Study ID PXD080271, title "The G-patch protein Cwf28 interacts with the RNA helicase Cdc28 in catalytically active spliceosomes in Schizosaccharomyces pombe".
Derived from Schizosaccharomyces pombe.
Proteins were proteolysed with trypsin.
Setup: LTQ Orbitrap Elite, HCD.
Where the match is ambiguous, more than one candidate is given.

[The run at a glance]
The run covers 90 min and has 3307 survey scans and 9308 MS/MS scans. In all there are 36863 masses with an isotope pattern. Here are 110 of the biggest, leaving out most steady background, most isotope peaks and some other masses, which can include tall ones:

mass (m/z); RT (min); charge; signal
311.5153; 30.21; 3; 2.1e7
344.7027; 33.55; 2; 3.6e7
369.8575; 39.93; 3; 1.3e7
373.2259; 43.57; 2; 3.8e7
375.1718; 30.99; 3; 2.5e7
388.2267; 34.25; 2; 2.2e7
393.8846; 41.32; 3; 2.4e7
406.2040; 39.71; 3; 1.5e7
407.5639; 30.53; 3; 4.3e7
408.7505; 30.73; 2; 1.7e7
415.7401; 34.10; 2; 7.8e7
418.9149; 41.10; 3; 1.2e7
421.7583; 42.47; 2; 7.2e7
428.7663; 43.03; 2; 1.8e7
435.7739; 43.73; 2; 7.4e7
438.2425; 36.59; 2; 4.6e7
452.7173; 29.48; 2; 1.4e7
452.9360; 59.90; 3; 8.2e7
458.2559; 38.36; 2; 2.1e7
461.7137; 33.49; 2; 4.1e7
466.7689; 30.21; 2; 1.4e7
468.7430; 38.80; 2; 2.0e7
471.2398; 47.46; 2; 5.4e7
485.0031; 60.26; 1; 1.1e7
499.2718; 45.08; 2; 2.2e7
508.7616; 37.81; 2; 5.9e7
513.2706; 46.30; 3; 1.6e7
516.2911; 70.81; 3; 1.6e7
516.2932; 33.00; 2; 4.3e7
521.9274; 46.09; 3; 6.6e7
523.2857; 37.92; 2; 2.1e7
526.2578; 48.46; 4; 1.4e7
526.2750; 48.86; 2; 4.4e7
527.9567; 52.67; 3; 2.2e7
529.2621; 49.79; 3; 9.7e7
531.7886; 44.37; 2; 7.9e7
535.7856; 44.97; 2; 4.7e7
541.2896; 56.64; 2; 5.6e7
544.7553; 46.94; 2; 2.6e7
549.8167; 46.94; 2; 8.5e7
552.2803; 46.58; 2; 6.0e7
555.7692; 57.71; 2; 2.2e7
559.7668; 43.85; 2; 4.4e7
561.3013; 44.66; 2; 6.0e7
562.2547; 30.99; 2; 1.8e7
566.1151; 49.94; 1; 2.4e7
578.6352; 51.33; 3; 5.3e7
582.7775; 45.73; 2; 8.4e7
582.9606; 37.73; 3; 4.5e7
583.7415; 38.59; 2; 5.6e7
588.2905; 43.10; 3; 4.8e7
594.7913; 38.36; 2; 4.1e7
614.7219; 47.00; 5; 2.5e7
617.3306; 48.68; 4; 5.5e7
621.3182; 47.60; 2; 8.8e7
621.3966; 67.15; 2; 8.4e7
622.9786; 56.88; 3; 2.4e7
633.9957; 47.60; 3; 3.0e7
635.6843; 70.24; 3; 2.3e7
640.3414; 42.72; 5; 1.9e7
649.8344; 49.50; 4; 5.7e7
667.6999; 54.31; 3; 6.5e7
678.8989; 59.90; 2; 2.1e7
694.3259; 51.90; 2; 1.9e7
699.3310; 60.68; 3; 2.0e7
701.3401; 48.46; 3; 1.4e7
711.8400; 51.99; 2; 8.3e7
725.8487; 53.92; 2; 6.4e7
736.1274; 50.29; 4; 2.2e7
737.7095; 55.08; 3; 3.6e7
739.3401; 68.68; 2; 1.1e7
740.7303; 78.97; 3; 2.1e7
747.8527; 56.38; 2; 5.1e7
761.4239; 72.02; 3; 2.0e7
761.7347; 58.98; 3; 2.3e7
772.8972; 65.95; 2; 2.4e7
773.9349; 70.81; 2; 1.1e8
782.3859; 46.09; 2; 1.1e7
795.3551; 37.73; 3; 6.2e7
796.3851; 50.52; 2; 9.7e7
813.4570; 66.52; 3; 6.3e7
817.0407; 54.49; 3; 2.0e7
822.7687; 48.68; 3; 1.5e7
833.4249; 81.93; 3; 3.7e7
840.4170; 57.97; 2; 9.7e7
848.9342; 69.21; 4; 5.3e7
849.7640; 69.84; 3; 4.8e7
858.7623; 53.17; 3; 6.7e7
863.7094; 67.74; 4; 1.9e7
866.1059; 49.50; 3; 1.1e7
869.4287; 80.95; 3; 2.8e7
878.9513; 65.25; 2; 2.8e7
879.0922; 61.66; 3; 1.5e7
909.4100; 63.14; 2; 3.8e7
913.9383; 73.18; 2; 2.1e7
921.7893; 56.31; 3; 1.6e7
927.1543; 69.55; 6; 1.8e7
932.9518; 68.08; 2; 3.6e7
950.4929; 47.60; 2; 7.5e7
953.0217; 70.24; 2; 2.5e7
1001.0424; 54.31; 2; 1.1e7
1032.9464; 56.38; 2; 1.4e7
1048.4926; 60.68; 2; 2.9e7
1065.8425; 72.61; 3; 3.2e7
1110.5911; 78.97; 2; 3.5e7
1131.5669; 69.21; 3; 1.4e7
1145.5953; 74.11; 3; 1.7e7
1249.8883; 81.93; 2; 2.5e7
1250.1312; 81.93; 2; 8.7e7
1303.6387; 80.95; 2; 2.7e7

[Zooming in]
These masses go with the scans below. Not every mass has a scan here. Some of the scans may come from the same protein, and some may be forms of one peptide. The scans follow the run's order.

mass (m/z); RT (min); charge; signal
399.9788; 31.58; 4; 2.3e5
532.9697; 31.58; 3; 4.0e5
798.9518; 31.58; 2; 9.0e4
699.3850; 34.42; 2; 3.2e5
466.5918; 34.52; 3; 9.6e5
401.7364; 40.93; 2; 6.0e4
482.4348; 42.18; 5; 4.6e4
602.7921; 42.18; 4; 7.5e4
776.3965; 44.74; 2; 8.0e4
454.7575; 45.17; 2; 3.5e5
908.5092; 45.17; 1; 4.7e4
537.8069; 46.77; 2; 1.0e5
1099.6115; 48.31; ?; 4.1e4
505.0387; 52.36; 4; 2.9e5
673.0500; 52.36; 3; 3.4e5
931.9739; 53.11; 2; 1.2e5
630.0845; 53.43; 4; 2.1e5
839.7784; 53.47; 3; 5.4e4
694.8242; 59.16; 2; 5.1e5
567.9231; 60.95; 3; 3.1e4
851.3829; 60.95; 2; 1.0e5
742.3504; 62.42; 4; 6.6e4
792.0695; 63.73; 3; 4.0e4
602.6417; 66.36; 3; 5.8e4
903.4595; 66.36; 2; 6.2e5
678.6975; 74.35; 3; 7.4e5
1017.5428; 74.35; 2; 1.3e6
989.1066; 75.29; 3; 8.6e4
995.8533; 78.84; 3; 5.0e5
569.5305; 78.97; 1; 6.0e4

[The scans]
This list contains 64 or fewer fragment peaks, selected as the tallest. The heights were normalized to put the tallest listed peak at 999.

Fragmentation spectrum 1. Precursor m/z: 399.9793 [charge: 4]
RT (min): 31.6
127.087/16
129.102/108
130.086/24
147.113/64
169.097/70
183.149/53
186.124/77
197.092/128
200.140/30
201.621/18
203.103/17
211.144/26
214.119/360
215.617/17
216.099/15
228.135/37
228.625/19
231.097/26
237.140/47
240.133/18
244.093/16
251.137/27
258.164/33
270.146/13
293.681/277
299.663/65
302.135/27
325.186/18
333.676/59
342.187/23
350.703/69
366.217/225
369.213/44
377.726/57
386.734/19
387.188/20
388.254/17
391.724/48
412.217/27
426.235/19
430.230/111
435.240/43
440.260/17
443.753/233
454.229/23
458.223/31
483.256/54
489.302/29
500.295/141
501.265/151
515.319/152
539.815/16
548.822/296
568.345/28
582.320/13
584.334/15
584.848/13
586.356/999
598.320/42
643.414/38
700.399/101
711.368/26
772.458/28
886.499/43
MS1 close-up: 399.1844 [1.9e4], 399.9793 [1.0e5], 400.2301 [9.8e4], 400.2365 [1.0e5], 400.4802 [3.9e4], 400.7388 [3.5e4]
Fragment assignments: 147.11 -> y(1), 515.32 -> y(5), 258.16 -> y(5)^2, 643.41 -> y(6), 772.46 -> y(7), 386.73 -> y(7)^2, 886.50 -> y(8), 443.75 -> y(8)^2, 500.30 -> y(9)^2, 548.82 -> y(10)^2, 366.22 -> y(10)^3, 584.33 -> y(11)^2, 200.14 -> b(2), 430.23 -> b(4), 215.62 -> b(4)^2, 501.27 -> b(5), 251.14 -> b(5)^2, 598.32 -> b(6), 299.66 -> b(6)^2, 129.10 -> y(1)-18, 130.09 -> y(1)-17, 377.73 -> y(7)-18^2, 435.24 -> y(8)-17^2, 539.82 -> y(10)-18^2, 412.22 -> b(4)-18, 483.26 -> b(5)-18, 270.15 -> int PAT, 302.14 -> int TEA, 325.19 -> int PLN, 369.21 -> int PATV, 426.24 -> int EKPA, 454.23 -> int PLNE
ID: AKTEAPLNEKPATVK, probability 0.99

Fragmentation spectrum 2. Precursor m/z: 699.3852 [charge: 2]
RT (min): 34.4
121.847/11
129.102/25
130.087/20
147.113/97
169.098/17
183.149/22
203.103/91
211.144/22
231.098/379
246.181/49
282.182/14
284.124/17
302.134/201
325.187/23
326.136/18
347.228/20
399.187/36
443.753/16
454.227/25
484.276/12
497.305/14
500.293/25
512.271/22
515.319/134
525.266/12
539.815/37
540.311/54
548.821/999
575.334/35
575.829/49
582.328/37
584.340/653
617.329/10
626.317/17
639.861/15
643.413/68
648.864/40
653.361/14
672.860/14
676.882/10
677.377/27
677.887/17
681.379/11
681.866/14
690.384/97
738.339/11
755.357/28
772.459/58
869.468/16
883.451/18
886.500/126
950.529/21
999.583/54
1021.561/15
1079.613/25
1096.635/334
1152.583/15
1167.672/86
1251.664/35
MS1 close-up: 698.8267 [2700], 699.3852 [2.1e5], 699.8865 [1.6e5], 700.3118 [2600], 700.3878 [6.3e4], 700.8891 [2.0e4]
Against scan 1, the neutral mass is about 199.13 Da lighter. Shared peaks include scan 1's y(5), y(6), y(7), y(8), y(8)^2, y(9)^2, y(10)^2 and y(11)^2. Moved by the same mass: scan 1's b(4) to 231.10 (b(2) here), b(5) to 302.13 (b(3) here), b(6) to 399.19 (b(4) here).
Fragment assignments: 147.11 -> y(1), 246.18 -> y(2), 347.23 -> y(3), 515.32 -> y(5), 643.41 -> y(6), 772.46 -> y(7), 886.50 -> y(8), 443.75 -> y(8)^2, 999.58 -> y(9), 500.29 -> y(9)^2, 1096.64 -> y(10), 548.82 -> y(10)^2, 1167.67 -> y(11), 584.34 -> y(11)^2, 648.86 -> y(12)^2, 231.10 -> b(2), 302.13 -> b(3), 399.19 -> b(4), 512.27 -> b(5), 626.32 -> b(6), 755.36 -> b(7), 883.45 -> b(8), 1152.58 -> b(11), 1251.66 -> b(12), 129.10 -> y(1)-18, 130.09 -> y(1)-17, 497.31 -> y(5)-18, 869.47 -> y(8)-17, 1079.61 -> y(10)-17, 539.82 -> y(10)-18^2, 540.31 -> y(10)-17^2, 575.33 -> y(11)-18^2, 575.83 -> y(11)-17^2, 639.86 -> y(12)-18^2, 284.12 -> b(3)-18, 617.33 -> b(12)-18^2, 203.10 -> a(2), 484.28 -> a(5), 690.38 -> p-18^2, 169.10 -> int AP, 183.15 -> int PL-28, 211.14 -> int PL, 282.18 -> int APL, 325.19 -> int PLN, 454.23 -> int PLNE, 582.33 -> int PLNEK
ID: TEAPLNEKPATVK, probability 0.99

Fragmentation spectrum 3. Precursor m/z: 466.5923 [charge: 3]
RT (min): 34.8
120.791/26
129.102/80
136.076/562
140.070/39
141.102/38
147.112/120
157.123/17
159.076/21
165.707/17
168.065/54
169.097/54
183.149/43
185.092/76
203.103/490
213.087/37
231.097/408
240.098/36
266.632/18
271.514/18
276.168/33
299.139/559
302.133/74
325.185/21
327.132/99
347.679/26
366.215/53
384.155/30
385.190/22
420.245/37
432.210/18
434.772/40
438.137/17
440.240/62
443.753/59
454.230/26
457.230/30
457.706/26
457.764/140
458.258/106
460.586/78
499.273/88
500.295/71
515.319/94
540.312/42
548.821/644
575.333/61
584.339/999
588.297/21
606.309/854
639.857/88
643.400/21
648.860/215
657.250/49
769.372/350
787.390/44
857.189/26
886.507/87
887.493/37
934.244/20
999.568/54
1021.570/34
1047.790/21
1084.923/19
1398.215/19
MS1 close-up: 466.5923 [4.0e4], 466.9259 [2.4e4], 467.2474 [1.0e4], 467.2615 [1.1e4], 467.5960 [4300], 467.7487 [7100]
Same neutral mass as scan 2, at another charge and at about the same time. Recurring here: that scan's y(1), y(5), y(8), y(8)^2, y(9)^2, y(10)^2, y(11)^2 and y(12)^2.
Fragment assignments: 147.11 -> y(1), 515.32 -> y(5), 886.51 -> y(8), 443.75 -> y(8)^2, 500.30 -> y(9)^2, 548.82 -> y(10)^2, 366.22 -> y(10)^3, 584.34 -> y(11)^2, 648.86 -> y(12)^2, 231.10 -> b(2), 302.13 -> b(3), 129.10 -> y(1)-18, 540.31 -> y(10)-17^2, 575.33 -> y(11)-18^2, 639.86 -> y(12)-18^2, 213.09 -> b(2)-18, 203.10 -> a(2), 460.59 -> p-18^3, 141.10 -> int AP-28, 169.10 -> int AP, 325.19 -> int PLN, 454.23 -> int PLNE
ID: TEAPLNEKPATVK, probability 0.99

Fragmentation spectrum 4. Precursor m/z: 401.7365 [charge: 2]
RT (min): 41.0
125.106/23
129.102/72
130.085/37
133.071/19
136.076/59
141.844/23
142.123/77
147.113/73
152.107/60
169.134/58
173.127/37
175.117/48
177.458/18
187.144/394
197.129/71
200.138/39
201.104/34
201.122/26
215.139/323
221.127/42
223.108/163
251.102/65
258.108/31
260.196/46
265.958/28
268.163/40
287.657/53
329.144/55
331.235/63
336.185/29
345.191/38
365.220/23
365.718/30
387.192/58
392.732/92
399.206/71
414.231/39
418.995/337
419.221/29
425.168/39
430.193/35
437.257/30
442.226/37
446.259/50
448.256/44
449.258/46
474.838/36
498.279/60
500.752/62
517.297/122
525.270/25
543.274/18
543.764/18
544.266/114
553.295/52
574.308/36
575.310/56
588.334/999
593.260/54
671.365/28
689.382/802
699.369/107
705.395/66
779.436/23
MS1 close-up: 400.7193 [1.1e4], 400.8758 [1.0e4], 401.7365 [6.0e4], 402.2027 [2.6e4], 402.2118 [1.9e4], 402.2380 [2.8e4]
Fragment assignments: 147.11 -> y(1), 260.20 -> y(2), 331.24 -> y(3), 446.26 -> y(4), 517.30 -> y(5), 588.33 -> y(6), 689.38 -> y(7), 345.19 -> y(7)^2, 215.14 -> b(2), 543.27 -> b(6), 129.10 -> y(1)-18, 130.09 -> y(1)-17, 671.37 -> y(7)-18, 336.19 -> y(7)-18^2, 197.13 -> b(2)-18, 268.16 -> b(3)-18, 525.27 -> b(6)-18, 187.14 -> a(2), 392.73 -> p-18^2, 258.11 -> int AAD, 329.14 -> int AADA
ID: LTAADALK, probability 0.99

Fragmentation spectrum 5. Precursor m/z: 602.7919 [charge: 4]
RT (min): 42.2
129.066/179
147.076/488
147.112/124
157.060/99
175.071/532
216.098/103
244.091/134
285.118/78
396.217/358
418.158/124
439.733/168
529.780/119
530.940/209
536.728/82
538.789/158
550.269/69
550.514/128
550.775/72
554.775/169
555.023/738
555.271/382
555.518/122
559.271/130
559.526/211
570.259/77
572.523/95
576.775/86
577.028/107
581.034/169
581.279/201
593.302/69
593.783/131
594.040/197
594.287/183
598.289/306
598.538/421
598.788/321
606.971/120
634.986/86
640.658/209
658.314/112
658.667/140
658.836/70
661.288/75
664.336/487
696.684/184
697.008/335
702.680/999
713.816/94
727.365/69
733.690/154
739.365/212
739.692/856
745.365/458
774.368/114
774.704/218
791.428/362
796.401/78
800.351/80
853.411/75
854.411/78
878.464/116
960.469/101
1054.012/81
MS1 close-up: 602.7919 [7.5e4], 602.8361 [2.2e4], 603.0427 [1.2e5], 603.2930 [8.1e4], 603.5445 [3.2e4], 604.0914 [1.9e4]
Fragment assignments: 147.11 -> y(1), 791.43 -> y(7), 396.22 -> y(7)^2, 878.46 -> y(8), 439.73 -> y(8)^2, 658.84 -> y(12)^2, 727.37 -> y(13)^2, 530.94 -> y(14)^3, 853.41 -> y(15)^2, 606.97 -> y(16)^3, 960.47 -> y(17)^2, 640.66 -> y(17)^3, 664.34 -> y(18)^3, 702.68 -> y(19)^3, 745.37 -> y(20)^3, 559.27 -> y(20)^4, 774.37 -> y(21)^3, 581.03 -> y(21)^4, 175.07 -> b(2), 418.16 -> b(4), 593.30 -> y(11)-18^2, 593.78 -> y(11)-17^2, 157.06 -> b(2)-18, 285.12 -> b(3)-18, 800.35 -> b(8)-18, 594.29 -> b(11)-18^2, 147.08 -> a(2), 598.29 -> p-18^4, 598.54 -> p-17^4, 216.10 -> int SQ, 244.09 -> int QD, 559.53 -> y(20)^4 13C, 598.79 -> p-17^4 13C, 774.70 -> y(21)^3 13C
ID: SSQDATIDHHLTSHSPESIAFK, probability 0.99

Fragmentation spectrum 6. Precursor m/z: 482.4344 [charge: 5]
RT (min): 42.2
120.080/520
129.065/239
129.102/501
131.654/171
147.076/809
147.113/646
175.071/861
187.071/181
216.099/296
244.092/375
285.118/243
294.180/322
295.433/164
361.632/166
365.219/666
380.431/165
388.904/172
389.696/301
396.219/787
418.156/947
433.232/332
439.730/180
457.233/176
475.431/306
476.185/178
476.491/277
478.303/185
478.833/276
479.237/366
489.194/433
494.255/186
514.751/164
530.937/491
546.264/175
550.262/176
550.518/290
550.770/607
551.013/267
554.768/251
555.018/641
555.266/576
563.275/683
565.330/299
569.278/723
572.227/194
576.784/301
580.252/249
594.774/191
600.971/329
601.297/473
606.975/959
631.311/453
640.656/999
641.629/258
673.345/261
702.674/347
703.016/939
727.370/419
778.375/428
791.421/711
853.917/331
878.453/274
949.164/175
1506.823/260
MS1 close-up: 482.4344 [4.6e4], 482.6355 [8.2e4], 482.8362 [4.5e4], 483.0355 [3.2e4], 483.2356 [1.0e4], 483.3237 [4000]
The same neutral mass as scan 5, in a different charge state and at about the same time. Shared peaks include that scan's y(7)^2, y(8), y(8)^2, y(13)^2, y(14)^3, y(16)^3, y(17)^3 and y(19)^3.
Fragment assignments: 147.11 -> y(1), 294.18 -> y(2), 365.22 -> y(3), 478.30 -> y(4), 565.33 -> y(5), 791.42 -> y(7), 396.22 -> y(7)^2, 878.45 -> y(8), 439.73 -> y(8)^2, 727.37 -> y(13)^2, 530.94 -> y(14)^3, 569.28 -> y(15)^3, 606.98 -> y(16)^3, 640.66 -> y(17)^3, 702.67 -> y(19)^3, 175.07 -> b(2), 418.16 -> b(4), 489.19 -> b(5), 129.10 -> y(1)-18, 285.12 -> b(3)-18, 572.23 -> b(6)-18, 594.77 -> b(11)-17^2, 147.08 -> a(2), 478.83 -> p-18^5, 187.07 -> int DA, 216.10 -> int SQ, 244.09 -> int QD, 120.08 -> F immonium
ID: SSQDATIDHHLTSHSPESIAFK, probability 0.99

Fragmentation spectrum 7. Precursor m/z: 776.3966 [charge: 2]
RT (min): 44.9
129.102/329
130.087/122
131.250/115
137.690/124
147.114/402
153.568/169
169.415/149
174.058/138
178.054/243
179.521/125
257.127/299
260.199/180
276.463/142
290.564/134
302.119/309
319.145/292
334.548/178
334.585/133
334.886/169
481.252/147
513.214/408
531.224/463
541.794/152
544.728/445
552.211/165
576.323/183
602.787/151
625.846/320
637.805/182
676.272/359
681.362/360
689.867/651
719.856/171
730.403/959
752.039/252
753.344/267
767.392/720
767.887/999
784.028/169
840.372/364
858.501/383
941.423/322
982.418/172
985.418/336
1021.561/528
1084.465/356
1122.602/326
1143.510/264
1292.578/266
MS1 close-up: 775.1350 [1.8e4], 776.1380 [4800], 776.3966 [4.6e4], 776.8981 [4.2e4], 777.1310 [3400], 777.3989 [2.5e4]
Fragment assignments: 147.11 -> y(1), 260.20 -> y(2), 730.40 -> y(7), 858.50 -> y(8), 1021.56 -> y(9), 1122.60 -> y(10), 625.85 -> y(11)^2, 689.87 -> y(12)^2, 174.06 -> b(1), 302.12 -> b(2), 531.22 -> b(4), 1292.58 -> b(11), 129.10 -> y(1)-18, 130.09 -> y(1)-17, 681.36 -> y(12)-17^2, 513.21 -> b(4)-18, 676.27 -> b(5)-18, 637.81 -> b(11)-18^2, 767.39 -> p-18^2, 767.89 -> p-17^2
ID: (+42.01)-MQQTYKPNTSALK, probability 0.99

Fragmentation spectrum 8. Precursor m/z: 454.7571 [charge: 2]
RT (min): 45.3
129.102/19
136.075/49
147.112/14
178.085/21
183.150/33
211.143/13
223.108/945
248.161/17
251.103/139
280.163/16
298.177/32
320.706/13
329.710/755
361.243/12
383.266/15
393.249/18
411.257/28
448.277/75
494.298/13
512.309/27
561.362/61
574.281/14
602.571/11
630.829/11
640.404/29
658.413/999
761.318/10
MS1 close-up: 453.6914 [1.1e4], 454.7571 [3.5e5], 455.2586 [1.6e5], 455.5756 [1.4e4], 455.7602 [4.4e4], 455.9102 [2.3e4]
Fragment assignments: 147.11 -> y(1), 248.16 -> y(2), 361.24 -> y(3), 448.28 -> y(4), 561.36 -> y(5), 658.41 -> y(6), 329.71 -> y(6)^2, 251.10 -> b(2), 129.10 -> y(1)-18, 640.40 -> y(6)-18, 320.71 -> y(6)-18^2, 223.11 -> a(2), 183.15 -> int PL-28, 211.14 -> int PL, 298.18 -> int PLS, 411.26 -> int PLSI, 512.31 -> int PLSIT, 136.08 -> Y immonium
ID: SYPLSITK, probability 0.99

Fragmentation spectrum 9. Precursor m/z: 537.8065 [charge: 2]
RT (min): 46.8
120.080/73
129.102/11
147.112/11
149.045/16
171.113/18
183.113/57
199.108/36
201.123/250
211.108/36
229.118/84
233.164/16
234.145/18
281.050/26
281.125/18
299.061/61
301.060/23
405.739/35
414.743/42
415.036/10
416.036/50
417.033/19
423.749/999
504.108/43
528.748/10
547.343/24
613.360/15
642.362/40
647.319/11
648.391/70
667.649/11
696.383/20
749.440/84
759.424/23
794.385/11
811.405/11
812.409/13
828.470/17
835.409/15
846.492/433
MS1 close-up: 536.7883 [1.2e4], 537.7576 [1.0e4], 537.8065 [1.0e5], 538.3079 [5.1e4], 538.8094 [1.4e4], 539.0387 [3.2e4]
Fragment assignments: 147.11 -> y(1), 234.15 -> y(2), 547.34 -> y(5), 648.39 -> y(6), 749.44 -> y(7), 846.49 -> y(8), 423.75 -> y(8)^2, 229.12 -> b(2), 129.10 -> y(1)-18, 414.74 -> y(8)-18^2, 211.11 -> b(2)-18, 201.12 -> a(2), 171.11 -> int PT-28, 199.11 -> int PT
ID: EVPTTSLLSK, probability 0.99

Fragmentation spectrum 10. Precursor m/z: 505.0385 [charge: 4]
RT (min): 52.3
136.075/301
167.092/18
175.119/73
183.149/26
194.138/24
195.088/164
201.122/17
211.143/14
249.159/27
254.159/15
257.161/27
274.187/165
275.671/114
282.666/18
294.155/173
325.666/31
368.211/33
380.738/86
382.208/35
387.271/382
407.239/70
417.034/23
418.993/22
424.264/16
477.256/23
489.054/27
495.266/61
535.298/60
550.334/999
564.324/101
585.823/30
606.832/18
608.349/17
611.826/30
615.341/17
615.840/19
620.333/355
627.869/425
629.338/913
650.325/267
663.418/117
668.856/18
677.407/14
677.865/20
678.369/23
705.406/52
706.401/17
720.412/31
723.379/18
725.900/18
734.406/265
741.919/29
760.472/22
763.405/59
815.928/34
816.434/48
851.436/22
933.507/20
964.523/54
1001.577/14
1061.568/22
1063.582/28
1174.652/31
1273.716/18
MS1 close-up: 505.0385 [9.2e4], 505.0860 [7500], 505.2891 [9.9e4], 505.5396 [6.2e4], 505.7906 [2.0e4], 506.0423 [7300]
Fragment assignments: 175.12 -> y(1), 274.19 -> y(2), 387.27 -> y(3), 194.14 -> y(3)^2, 550.33 -> y(4), 275.67 -> y(4)^2, 663.42 -> y(5), 760.47 -> y(6), 380.74 -> y(6)^2, 1001.58 -> y(9), 627.87 -> y(11)^2, 741.92 -> y(13)^2, 608.35 -> y(16)^3, 195.09 -> b(2), 294.16 -> b(3), 407.24 -> b(4), 535.30 -> b(5), 650.33 -> b(6), 325.67 -> b(6)^2, 763.41 -> b(7), 382.21 -> b(7)^2, 585.82 -> b(11)^2, 629.34 -> b(12)^2, 677.87 -> b(13)^2, 734.41 -> b(14)^2, 257.16 -> y(2)-17, 620.33 -> b(12)-18^2, 668.86 -> b(13)-18^2, 167.09 -> a(2), 183.15 -> int IP-28, 211.14 -> int IP, 254.16 -> int PR, 495.27 -> int PRPGS, 136.08 -> Y immonium, 678.37 -> b(13)^2 13C
ID: GHVLQDIPRPGSPLYLVR, probability 0.99

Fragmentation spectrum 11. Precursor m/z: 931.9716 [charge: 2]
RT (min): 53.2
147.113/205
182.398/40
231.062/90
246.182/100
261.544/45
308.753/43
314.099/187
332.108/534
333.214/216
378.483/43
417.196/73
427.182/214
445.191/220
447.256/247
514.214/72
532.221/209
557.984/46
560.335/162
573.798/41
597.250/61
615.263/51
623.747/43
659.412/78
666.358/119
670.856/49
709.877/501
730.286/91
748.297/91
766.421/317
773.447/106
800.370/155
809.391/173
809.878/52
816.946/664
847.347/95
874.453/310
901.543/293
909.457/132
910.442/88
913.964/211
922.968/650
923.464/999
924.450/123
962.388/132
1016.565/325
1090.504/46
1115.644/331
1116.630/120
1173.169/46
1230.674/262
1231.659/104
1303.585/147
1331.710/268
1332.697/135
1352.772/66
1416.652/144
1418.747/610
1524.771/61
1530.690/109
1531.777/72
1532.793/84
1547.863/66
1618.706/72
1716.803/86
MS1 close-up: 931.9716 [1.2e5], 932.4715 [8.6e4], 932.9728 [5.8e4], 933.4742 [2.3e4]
Fragment assignments: 147.11 -> y(1), 246.18 -> y(2), 333.21 -> y(3), 447.26 -> y(4), 560.34 -> y(5), 659.41 -> y(6), 773.45 -> y(7), 901.54 -> y(8), 1016.57 -> y(9), 1115.64 -> y(10), 1230.67 -> y(11), 1331.71 -> y(12), 666.36 -> y(12)^2, 1418.75 -> y(13), 709.88 -> y(13)^2, 766.42 -> y(14)^2, 816.95 -> y(15)^2, 874.45 -> y(16)^2, 231.06 -> b(2), 332.11 -> b(3), 445.19 -> b(4), 532.22 -> b(5), 748.30 -> b(7), 962.39 -> b(9), 1090.50 -> b(10), 1303.59 -> b(12), 809.39 -> b(15)^2, 1716.80 -> b(16), 314.10 -> b(3)-18, 427.18 -> b(4)-18, 514.21 -> b(5)-18, 615.26 -> b(6)-18, 730.29 -> b(7)-18, 800.37 -> b(15)-18^2, 417.20 -> a(4), 922.97 -> p-18^2, 923.46 -> p-17^2
ID: DDTLSTDVDKNVLNSVK, probability 0.99

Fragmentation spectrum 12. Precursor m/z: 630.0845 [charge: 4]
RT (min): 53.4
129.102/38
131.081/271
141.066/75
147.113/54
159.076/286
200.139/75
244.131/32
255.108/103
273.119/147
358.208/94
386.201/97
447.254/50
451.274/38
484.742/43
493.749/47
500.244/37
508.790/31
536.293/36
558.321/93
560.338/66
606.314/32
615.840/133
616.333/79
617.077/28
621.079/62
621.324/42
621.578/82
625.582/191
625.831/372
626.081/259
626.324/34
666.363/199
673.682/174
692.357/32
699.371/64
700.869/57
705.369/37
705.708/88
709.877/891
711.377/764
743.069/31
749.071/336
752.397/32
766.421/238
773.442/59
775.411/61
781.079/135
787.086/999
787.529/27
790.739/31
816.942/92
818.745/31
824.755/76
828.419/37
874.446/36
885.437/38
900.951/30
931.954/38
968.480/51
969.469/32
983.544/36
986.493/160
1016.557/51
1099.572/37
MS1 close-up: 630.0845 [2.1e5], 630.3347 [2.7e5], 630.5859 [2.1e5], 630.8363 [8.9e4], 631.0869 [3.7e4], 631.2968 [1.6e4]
Compared with scan 11, this peptide measures about 654.38 Da heavier. The peaks in common include that scan's y(5), y(7), y(9), y(12)^2, y(13)^2, y(14)^2, y(15)^2 and y(16)^2. Moved by the same mass: that scan's b(2) to 885.44 (b(8) here), b(3) to 986.49 (b(9) here), b(4) to 1099.57 (b(10) here).
Fragment assignments: 147.11 -> y(1), 447.25 -> y(4), 560.34 -> y(5), 773.44 -> y(7), 451.27 -> y(8)^2, 1016.56 -> y(9), 508.79 -> y(9)^2, 558.32 -> y(10)^2, 615.84 -> y(11)^2, 666.36 -> y(12)^2, 709.88 -> y(13)^2, 766.42 -> y(14)^2, 816.94 -> y(15)^2, 874.45 -> y(16)^2, 931.95 -> y(17)^2, 673.68 -> y(18)^3, 711.38 -> y(19)^3, 749.07 -> y(20)^3, 787.09 -> y(21)^3, 159.08 -> b(2), 273.12 -> b(3), 386.20 -> b(4), 885.44 -> b(8), 986.49 -> b(9), 493.75 -> b(9)^2, 1099.57 -> b(10), 129.10 -> y(1)-18, 700.87 -> y(13)-18^2, 141.07 -> b(2)-18, 255.11 -> b(3)-18, 752.40 -> b(7)-18, 968.48 -> b(9)-18, 969.47 -> b(9)-17, 484.74 -> b(9)-18^2, 131.08 -> a(2), 358.21 -> a(4), 625.58 -> p-18^4, 625.83 -> p-17^4, 244.13 -> int DK, 500.24 -> int LRDD, 626.08 -> p-17^4 13C
ID: GTNILRDDTLSTDVDKNVLNSVK, probability 0.99

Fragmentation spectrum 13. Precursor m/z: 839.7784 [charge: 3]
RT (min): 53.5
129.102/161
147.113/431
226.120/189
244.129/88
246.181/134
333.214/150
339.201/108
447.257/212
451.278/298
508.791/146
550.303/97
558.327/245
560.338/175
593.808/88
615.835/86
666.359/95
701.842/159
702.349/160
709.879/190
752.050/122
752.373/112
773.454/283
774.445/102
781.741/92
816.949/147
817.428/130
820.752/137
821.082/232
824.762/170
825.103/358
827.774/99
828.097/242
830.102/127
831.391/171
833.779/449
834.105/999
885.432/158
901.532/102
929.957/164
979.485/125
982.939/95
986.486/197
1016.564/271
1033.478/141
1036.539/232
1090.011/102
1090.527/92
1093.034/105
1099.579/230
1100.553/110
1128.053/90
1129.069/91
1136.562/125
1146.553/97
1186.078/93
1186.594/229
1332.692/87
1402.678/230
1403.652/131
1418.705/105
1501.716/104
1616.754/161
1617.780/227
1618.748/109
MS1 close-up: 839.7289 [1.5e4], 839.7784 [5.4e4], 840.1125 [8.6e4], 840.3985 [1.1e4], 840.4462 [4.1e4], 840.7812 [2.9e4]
The same neutral mass as scan 12, at another charge and at about the same time. The peaks in common include that scan's y(8)^2, y(9), y(9)^2, y(10)^2, y(11)^2, y(12)^2, y(13)^2 and y(15)^2.
Fragment assignments: 147.11 -> y(1), 246.18 -> y(2), 333.21 -> y(3), 447.26 -> y(4), 560.34 -> y(5), 773.45 -> y(7), 901.53 -> y(8), 451.28 -> y(8)^2, 1016.56 -> y(9), 508.79 -> y(9)^2, 558.33 -> y(10)^2, 615.84 -> y(11)^2, 666.36 -> y(12)^2, 709.88 -> y(13)^2, 816.95 -> y(15)^2, 885.43 -> b(8), 986.49 -> b(9), 1099.58 -> b(10), 1186.59 -> b(11), 593.81 -> b(11)^2, 1402.68 -> b(13), 701.84 -> b(13)^2, 1616.75 -> b(15), 929.96 -> b(17)^2, 979.49 -> b(18)^2, 1136.56 -> b(21)^2, 129.10 -> y(1)-18, 1128.05 -> b(21)-17^2, 833.78 -> p-18^3, 834.11 -> p-17^3, 244.13 -> int DK, 702.35 -> b(13)^2 13C
ID: GTNILRDDTLSTDVDKNVLNSVK, probability 0.99

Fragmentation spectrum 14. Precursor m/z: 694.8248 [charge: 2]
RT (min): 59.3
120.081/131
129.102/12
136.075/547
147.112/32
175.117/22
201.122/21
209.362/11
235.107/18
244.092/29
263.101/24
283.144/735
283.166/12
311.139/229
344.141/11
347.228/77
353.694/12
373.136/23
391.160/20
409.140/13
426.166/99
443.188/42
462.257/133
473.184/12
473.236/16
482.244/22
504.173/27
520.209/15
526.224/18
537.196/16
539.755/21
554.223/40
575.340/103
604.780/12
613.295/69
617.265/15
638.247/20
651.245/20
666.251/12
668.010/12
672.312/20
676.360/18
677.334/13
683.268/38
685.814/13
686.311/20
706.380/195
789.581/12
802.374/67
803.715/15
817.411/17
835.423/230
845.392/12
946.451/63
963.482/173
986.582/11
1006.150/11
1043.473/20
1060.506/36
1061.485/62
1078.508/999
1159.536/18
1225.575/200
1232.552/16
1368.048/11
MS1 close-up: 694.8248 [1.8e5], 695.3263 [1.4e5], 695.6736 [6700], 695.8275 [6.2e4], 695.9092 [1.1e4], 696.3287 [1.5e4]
Fragment assignments: 147.11 -> y(1), 347.23 -> y(3), 462.26 -> y(4), 575.34 -> y(5), 706.38 -> y(6), 353.69 -> y(6)^2, 835.42 -> y(7), 963.48 -> y(8), 482.24 -> y(8)^2, 1078.51 -> y(9), 539.76 -> y(9)^2, 1225.58 -> y(10), 613.30 -> y(10)^2, 311.14 -> b(2), 426.17 -> b(3), 554.22 -> b(4), 683.27 -> b(5), 129.10 -> y(1)-18, 817.41 -> y(7)-18, 946.45 -> y(8)-17, 473.24 -> y(8)-18^2, 1060.51 -> y(9)-18, 1061.49 -> y(9)-17, 604.78 -> y(10)-17^2, 537.20 -> b(4)-17, 283.14 -> a(2), 685.81 -> p-18^2, 686.31 -> p-17^2, 201.12 -> int SL, 235.11 -> int FD-28, 244.09 -> int DQ, 263.10 -> int FD, 373.14 -> int DQE, 391.16 -> int FDQ, 504.17 -> int DQEM, 120.08 -> F immonium, 136.08 -> Y immonium
ID: YFDQEMIDSLK, probability 0.99

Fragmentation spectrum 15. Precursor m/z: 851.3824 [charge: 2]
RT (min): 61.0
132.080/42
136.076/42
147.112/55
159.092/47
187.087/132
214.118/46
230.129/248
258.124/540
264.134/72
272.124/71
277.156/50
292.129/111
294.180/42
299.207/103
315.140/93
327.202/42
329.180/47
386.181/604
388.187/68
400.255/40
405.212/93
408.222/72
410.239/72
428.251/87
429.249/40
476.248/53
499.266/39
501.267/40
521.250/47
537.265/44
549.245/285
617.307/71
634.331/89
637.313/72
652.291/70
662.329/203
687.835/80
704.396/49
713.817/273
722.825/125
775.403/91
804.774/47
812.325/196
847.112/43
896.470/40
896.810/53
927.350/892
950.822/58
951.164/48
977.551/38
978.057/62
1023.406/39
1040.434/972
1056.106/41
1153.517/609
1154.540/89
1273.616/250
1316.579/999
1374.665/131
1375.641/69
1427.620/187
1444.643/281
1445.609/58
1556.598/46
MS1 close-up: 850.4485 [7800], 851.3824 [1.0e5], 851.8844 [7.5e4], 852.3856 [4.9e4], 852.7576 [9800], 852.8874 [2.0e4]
Fragment assignments: 147.11 -> y(1), 294.18 -> y(2), 408.22 -> y(3), 537.27 -> y(4), 652.29 -> y(5), 812.33 -> y(6), 927.35 -> y(7), 1040.43 -> y(8), 1153.52 -> y(9), 1316.58 -> y(10), 1444.64 -> y(11), 722.83 -> y(11)^2, 258.12 -> b(2), 386.18 -> b(3), 549.25 -> b(4), 662.33 -> b(5), 775.40 -> b(6), 277.16 -> y(2)-17, 1023.41 -> y(8)-17, 1427.62 -> y(11)-17, 713.82 -> y(11)-18^2, 230.13 -> a(2), 521.25 -> a(4), 634.33 -> a(5), 264.13 -> int QY-28, 292.13 -> int QY, 405.21 -> int QYL, 136.08 -> Y immonium, 159.09 -> W immonium
ID: AWQYLIDC(+57.02)DENFK, probability 0.99

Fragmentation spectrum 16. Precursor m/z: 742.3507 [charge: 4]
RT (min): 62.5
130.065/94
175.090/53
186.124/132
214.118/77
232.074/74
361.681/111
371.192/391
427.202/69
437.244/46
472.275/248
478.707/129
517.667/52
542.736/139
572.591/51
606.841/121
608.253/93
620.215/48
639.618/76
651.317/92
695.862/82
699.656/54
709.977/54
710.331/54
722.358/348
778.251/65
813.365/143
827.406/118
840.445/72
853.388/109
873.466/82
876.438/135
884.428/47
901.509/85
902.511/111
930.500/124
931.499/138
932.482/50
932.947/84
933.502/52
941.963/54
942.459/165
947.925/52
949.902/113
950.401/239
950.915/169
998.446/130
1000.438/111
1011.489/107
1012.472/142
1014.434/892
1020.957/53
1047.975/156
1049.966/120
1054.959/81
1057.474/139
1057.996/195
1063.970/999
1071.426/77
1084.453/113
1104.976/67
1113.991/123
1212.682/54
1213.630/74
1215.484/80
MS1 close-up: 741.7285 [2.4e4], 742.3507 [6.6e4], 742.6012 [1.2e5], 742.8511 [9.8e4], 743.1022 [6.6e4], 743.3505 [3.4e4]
Fragment assignments: 472.28 -> y(4), 371.19 -> y(7)^2, 840.45 -> y(8), 695.86 -> y(12)^2, 876.44 -> y(15)^2, 941.96 -> y(16)^2, 1057.47 -> y(18)^2, 651.32 -> b(6), 722.36 -> b(7), 361.68 -> b(7)^2, 853.39 -> b(8), 427.20 -> b(8)^2, 478.71 -> b(9)^2, 1084.45 -> b(10), 542.74 -> b(10)^2, 1215.48 -> b(11), 608.25 -> b(11)^2, 950.40 -> b(16)^2, 1014.43 -> b(17)^2, 1063.97 -> b(18)^2, 932.95 -> y(16)-18^2, 1113.99 -> y(19)-18^2, 1054.96 -> b(18)-18^2, 1104.98 -> b(19)-17^2, 232.07 -> int CQ
ID: VHTQGQAMCQMVFDHWQVVPGDPLDK, probability 0.90

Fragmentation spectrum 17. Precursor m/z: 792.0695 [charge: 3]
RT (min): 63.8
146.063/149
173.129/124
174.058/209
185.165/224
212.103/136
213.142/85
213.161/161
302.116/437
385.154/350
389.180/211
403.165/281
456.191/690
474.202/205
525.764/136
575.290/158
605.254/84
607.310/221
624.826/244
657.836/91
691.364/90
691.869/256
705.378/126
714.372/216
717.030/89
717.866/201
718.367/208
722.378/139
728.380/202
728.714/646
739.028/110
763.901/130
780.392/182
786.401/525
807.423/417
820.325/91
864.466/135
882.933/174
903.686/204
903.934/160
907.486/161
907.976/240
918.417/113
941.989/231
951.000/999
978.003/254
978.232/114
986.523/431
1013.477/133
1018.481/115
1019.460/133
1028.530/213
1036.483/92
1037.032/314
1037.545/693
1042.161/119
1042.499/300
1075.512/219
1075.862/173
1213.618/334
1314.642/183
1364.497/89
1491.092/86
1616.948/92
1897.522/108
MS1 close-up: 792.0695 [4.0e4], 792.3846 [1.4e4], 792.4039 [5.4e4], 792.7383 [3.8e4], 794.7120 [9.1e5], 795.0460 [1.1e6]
Fragment assignments: 1213.62 -> y(10), 607.31 -> y(10)^2, 1314.64 -> y(11), 657.84 -> y(11)^2, 714.37 -> y(12)^2, 763.90 -> y(13)^2, 807.42 -> y(14)^2, 907.49 -> y(16)^2, 951.00 -> y(17)^2, 986.52 -> y(18)^2, 1037.03 -> y(19)^2, 174.06 -> b(1), 302.12 -> b(2), 403.17 -> b(3), 474.20 -> b(4), 705.38 -> y(12)-18^2, 941.99 -> y(17)-18^2, 978.00 -> y(18)-17^2, 1028.53 -> y(19)-17^2, 385.15 -> b(3)-18, 456.19 -> b(4)-18, 146.06 -> a(1), 786.40 -> p-17^3, 185.17 -> int VL-28, 213.16 -> int VL
ID: (+42.01)-MQTASSLSVLTPLNEENVDRK, probability 0.99

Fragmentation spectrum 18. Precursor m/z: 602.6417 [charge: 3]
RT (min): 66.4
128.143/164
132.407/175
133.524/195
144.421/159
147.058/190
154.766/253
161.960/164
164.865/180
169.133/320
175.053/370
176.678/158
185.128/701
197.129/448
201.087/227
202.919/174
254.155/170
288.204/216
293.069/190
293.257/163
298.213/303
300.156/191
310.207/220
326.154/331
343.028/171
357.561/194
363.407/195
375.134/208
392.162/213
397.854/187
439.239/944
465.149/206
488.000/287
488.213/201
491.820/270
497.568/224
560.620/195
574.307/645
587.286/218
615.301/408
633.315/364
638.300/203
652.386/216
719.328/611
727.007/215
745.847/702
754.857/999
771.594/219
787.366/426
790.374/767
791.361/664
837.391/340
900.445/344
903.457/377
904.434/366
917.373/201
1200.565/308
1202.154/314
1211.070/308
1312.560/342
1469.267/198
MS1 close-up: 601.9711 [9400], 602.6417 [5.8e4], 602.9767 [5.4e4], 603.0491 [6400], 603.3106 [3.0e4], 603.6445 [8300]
Fragment assignments: 288.20 -> y(2), 633.32 -> y(5), 1312.56 -> y(11), 754.86 -> y(13)^2, 185.13 -> b(2), 298.21 -> b(3), 615.30 -> y(5)-18, 745.85 -> y(13)-18^2, 903.46 -> p^2
ID: ALIPVIDSC(+57.02)GFETDLR, probability 0.90

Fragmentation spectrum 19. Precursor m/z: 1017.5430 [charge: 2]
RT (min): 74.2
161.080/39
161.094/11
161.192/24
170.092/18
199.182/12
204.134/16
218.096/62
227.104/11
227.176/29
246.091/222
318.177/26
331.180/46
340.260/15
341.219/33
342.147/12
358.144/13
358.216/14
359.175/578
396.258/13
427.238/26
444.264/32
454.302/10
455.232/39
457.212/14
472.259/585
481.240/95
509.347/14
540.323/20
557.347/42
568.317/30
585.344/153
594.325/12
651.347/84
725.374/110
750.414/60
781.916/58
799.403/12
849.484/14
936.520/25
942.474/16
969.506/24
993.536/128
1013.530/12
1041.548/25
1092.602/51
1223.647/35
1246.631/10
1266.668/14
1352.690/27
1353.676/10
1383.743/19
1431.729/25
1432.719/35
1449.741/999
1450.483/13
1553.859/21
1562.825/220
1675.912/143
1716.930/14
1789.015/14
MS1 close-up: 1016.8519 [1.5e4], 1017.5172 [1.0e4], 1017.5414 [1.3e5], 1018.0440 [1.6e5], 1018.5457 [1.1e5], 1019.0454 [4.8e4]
Fragment assignments: 204.13 -> y(2), 318.18 -> y(3), 481.24 -> y(4), 594.33 -> y(5), 651.35 -> y(6), 750.41 -> y(7), 849.48 -> y(8), 936.52 -> y(9), 993.54 -> y(10), 1092.60 -> y(11), 1223.65 -> y(12), 1352.69 -> y(13), 1449.74 -> y(14), 725.37 -> y(14)^2, 1562.83 -> y(15), 781.92 -> y(15)^2, 1675.91 -> y(16), 246.09 -> b(2), 359.18 -> b(3), 472.26 -> b(4), 585.34 -> b(5), 942.47 -> b(8), 1041.55 -> b(9), 1383.74 -> b(13), 1431.73 -> y(14)-18, 1432.72 -> y(14)-17, 342.15 -> b(3)-17, 455.23 -> b(4)-17, 568.32 -> b(5)-17, 1266.67 -> b(12)-18, 218.10 -> a(2), 331.18 -> a(3), 444.26 -> a(4), 557.35 -> a(5), 199.18 -> int II-28, 227.10 -> int PE, 227.18 -> int II, 340.26 -> int IIL, 358.14 -> int PEM, 358.22 -> int MII, 457.21 -> int PEMV
ID: NMIILPEMVGSVVGIYNGK, probability 0.99

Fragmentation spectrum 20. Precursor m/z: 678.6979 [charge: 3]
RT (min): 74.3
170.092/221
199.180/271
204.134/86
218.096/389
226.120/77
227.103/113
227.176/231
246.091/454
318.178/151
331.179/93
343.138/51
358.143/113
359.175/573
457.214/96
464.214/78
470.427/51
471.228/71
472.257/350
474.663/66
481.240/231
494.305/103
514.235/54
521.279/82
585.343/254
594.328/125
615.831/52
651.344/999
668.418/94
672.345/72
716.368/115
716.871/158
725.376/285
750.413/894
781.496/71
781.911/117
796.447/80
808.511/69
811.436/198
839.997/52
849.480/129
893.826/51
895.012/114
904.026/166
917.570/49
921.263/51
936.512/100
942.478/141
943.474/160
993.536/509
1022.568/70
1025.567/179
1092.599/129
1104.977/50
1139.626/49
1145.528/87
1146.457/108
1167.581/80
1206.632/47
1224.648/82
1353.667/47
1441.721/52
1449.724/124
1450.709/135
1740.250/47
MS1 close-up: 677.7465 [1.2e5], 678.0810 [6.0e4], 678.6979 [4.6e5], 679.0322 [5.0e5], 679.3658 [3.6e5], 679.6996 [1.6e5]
Same neutral mass as scan 19, at another charge and at about the same time. Recurring here: that scan's y(7), y(8), y(9), y(10), y(11), y(14), y(14)^2 and y(15)^2.
Fragment assignments: 204.13 -> y(2), 318.18 -> y(3), 481.24 -> y(4), 594.33 -> y(5), 651.34 -> y(6), 750.41 -> y(7), 849.48 -> y(8), 936.51 -> y(9), 993.54 -> y(10), 1092.60 -> y(11), 1449.72 -> y(14), 725.38 -> y(14)^2, 781.91 -> y(15)^2, 895.01 -> y(17)^2, 246.09 -> b(2), 359.18 -> b(3), 472.26 -> b(4), 585.34 -> b(5), 811.44 -> b(7), 942.48 -> b(8), 464.21 -> y(4)-17, 1206.63 -> y(12)-17, 716.37 -> y(14)-18^2, 1167.58 -> b(11)-18, 218.10 -> a(2), 331.18 -> a(3), 199.18 -> int II-28, 227.10 -> int PE, 227.18 -> int II, 358.14 -> int PEM, 457.21 -> int PEMV, 471.23 -> int LPEM, 514.24 -> int PEMVG, 716.87 -> y(14)-18^2 13C, 943.47 -> b(8) 13C
ID: NMIILPEMVGSVVGIYNGK, probability 0.99

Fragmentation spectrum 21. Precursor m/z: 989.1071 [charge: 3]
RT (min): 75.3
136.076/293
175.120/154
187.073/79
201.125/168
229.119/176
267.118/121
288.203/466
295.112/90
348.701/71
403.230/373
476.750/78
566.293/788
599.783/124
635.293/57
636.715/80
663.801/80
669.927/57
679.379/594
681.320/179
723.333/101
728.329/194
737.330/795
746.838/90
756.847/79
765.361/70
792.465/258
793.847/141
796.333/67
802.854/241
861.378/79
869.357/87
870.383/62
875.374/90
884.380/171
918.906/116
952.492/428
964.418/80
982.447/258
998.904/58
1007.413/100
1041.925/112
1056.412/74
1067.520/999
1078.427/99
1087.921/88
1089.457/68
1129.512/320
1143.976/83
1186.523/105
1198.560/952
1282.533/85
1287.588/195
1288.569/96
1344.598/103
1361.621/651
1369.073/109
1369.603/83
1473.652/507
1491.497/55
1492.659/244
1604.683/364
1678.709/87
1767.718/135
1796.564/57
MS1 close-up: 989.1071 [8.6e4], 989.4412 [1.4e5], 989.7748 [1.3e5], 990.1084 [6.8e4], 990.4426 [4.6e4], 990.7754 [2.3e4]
Fragment assignments: 175.12 -> y(1), 288.20 -> y(2), 403.23 -> y(3), 566.29 -> y(4), 679.38 -> y(5), 792.47 -> y(6), 952.49 -> y(7), 476.75 -> y(7)^2, 1067.52 -> y(8), 1198.56 -> y(9), 599.78 -> y(9)^2, 1361.62 -> y(10), 681.32 -> y(10)^2, 1492.66 -> y(11), 746.84 -> y(11)^2, 1678.71 -> y(13), 918.91 -> y(15)^2, 229.12 -> b(2), 869.36 -> b(8), 982.45 -> b(9), 1129.51 -> b(10), 1186.52 -> b(11), 1287.59 -> b(12), 1344.60 -> b(13), 1473.65 -> b(14), 737.33 -> b(14)^2, 1604.68 -> b(15), 802.85 -> b(15)^2, 884.38 -> b(16)^2, 1007.41 -> b(18)^2, 1143.98 -> b(20)^2, 635.29 -> b(12)-18^2, 663.80 -> b(13)-18^2, 728.33 -> b(14)-18^2, 793.85 -> b(15)-18^2, 875.37 -> b(16)-18^2, 1078.43 -> b(19)-18^2, 201.13 -> a(2), 187.07 -> int GE, 267.12 -> int MY-28, 295.11 -> int MY, 136.08 -> Y immonium
ID: VEESGEHTIFGTGEMYMDC(+57.02)LLYDLR, probability 0.99

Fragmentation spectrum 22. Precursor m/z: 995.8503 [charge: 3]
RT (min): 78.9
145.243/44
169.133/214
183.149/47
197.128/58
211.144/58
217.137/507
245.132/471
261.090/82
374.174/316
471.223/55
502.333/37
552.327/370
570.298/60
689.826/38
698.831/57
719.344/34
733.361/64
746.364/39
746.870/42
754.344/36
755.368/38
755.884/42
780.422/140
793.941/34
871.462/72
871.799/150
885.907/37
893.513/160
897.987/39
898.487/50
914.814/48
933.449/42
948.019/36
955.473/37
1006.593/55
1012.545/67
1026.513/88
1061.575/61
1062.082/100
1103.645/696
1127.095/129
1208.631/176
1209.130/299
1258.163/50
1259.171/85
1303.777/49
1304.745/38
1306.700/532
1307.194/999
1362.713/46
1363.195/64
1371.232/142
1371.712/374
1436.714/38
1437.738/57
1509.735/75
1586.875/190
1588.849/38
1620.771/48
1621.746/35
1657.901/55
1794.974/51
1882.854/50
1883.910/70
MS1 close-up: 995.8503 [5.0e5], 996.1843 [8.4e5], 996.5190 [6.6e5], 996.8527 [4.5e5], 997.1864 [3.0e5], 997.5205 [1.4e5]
Fragment assignments: 502.33 -> y(4), 780.42 -> y(6), 893.51 -> y(7), 1006.59 -> y(8), 1103.65 -> y(9), 552.33 -> y(9)^2, 1303.78 -> y(11), 1586.88 -> y(14), 793.94 -> y(14)^2, 1657.90 -> y(15), 1794.97 -> y(16), 897.99 -> y(16)^2, 1061.58 -> y(19)^2, 1127.10 -> y(20)^2, 1208.63 -> y(21)^2, 1258.16 -> y(22)^2, 1306.70 -> y(23)^2, 871.46 -> y(23)^3, 1371.23 -> y(24)^2, 1436.71 -> y(25)^2, 245.13 -> b(2), 374.17 -> b(3), 471.22 -> b(4), 570.30 -> b(5), 733.36 -> b(6), 1362.71 -> y(24)-17^2, 217.14 -> a(2), 169.13 -> int PV-28, 183.15 -> int LP-28, 197.13 -> int PV, 211.14 -> int LP, 261.09 -> int ME, 719.34 -> int PVYMVE, 871.80 -> y(23)^3 13C, 898.49 -> y(16)^2 13C, 1062.08 -> y(19)^2 13C, 1209.13 -> y(21)^2 13C, 1307.19 -> y(23)^2 13C
ID: LMEPVYMVEVHAPADSLPIIYDLLTR, probability 0.99

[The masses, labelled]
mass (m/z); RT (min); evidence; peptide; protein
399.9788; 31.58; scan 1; AKTEAPLNEKPATVK; rps1501
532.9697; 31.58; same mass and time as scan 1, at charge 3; AKTEAPLNEKPATVK; rps1501
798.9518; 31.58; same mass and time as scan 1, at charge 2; AKTEAPLNEKPATVK; rps1501
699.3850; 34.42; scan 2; TEAPLNEKPATVK; rps1501
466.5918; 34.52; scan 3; TEAPLNEKPATVK; rps1501
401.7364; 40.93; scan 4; LTAADALK; cmk1
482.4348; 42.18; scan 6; SSQDATIDHHLTSHSPESIAFK; set2
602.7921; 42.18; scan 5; SSQDATIDHHLTSHSPESIAFK; set2
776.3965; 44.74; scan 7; (+42.01)-MQQTYKPNTSALK; cmk1
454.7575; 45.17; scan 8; SYPLSITK; cwf10
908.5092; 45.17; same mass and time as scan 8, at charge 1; SYPLSITK; cwf10
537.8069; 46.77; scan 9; EVPTTSLLSK; SPBC19C7.04c
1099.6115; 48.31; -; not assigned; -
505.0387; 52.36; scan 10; GHVLQDIPRPGSPLYLVR; cwf10
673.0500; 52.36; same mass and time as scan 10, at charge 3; GHVLQDIPRPGSPLYLVR; cwf10
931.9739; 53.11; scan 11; DDTLSTDVDKNVLNSVK; cwf10
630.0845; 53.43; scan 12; GTNILRDDTLSTDVDKNVLNSVK; cwf10
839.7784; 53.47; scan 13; GTNILRDDTLSTDVDKNVLNSVK; cwf10
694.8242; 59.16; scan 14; YFDQEMIDSLK; cwf10
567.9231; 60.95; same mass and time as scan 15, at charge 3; AWQYLIDC(+57.02)DENFK; SPBC19C7.04c
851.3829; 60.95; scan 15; AWQYLIDC(+57.02)DENFK; SPBC19C7.04c
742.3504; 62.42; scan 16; VHTQGQAMCQMVFDHWQVVPGDPLDK; cwf10
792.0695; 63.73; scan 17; (+42.01)-MQTASSLSVLTPLNEENVDRK; set2
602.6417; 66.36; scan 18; ALIPVIDSC(+57.02)GFETDLR; cwf10
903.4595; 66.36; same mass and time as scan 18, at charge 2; ALIPVIDSC(+57.02)GFETDLR; cwf10
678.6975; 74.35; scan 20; NMIILPEMVGSVVGIYNGK; rps1501 (or a close relative)
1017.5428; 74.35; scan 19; NMIILPEMVGSVVGIYNGK; rps1501 (or a close relative)
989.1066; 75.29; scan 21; VEESGEHTIFGTGEMYMDC(+57.02)LLYDLR; cwf10
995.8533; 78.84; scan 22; LMEPVYMVEVHAPADSLPIIYDLLTR; cwf10
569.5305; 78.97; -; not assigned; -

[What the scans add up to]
- Scans 1, 2, 3, 19 and 20: 3 peptides of Small ribosomal subunit protein uS19A (rps1501, O94715). These scans cover residues 71-85 and 90-108 of its 153 residues. 1 of the peptides could also come from a close relative.
- Scans 4 and 7: 2 peptides of Calcium/calmodulin-dependent protein kinase type I (cmk1, Q9P7I2). These scans cover residues 1-13 and 280-287 of its 335 residues.
- Scans 5, 6 and 17: 2 peptides of Histone-lysine N-methyltransferase, H3 lysine-36 specific (set2, O14026). These scans cover residues 1-21 and 679-700 of its 798 residues.
- Scans 8, 10, 11, 12, 13, 14, 16, 18, 21 and 22: 9 peptides of Pre-mRNA-splicing factor cwf10 (cwf10, O94316). These scans cover residues 627-659, 755-777, 841-866, 869-928 and 966-976 of its 984 residues.
- Scans 9 and 15: 2 peptides of Uncharacterized protein C19C7.04c (SPBC19C7.04c, O60153). These scans cover residues 27-36 and 65-77 of its 124 residues.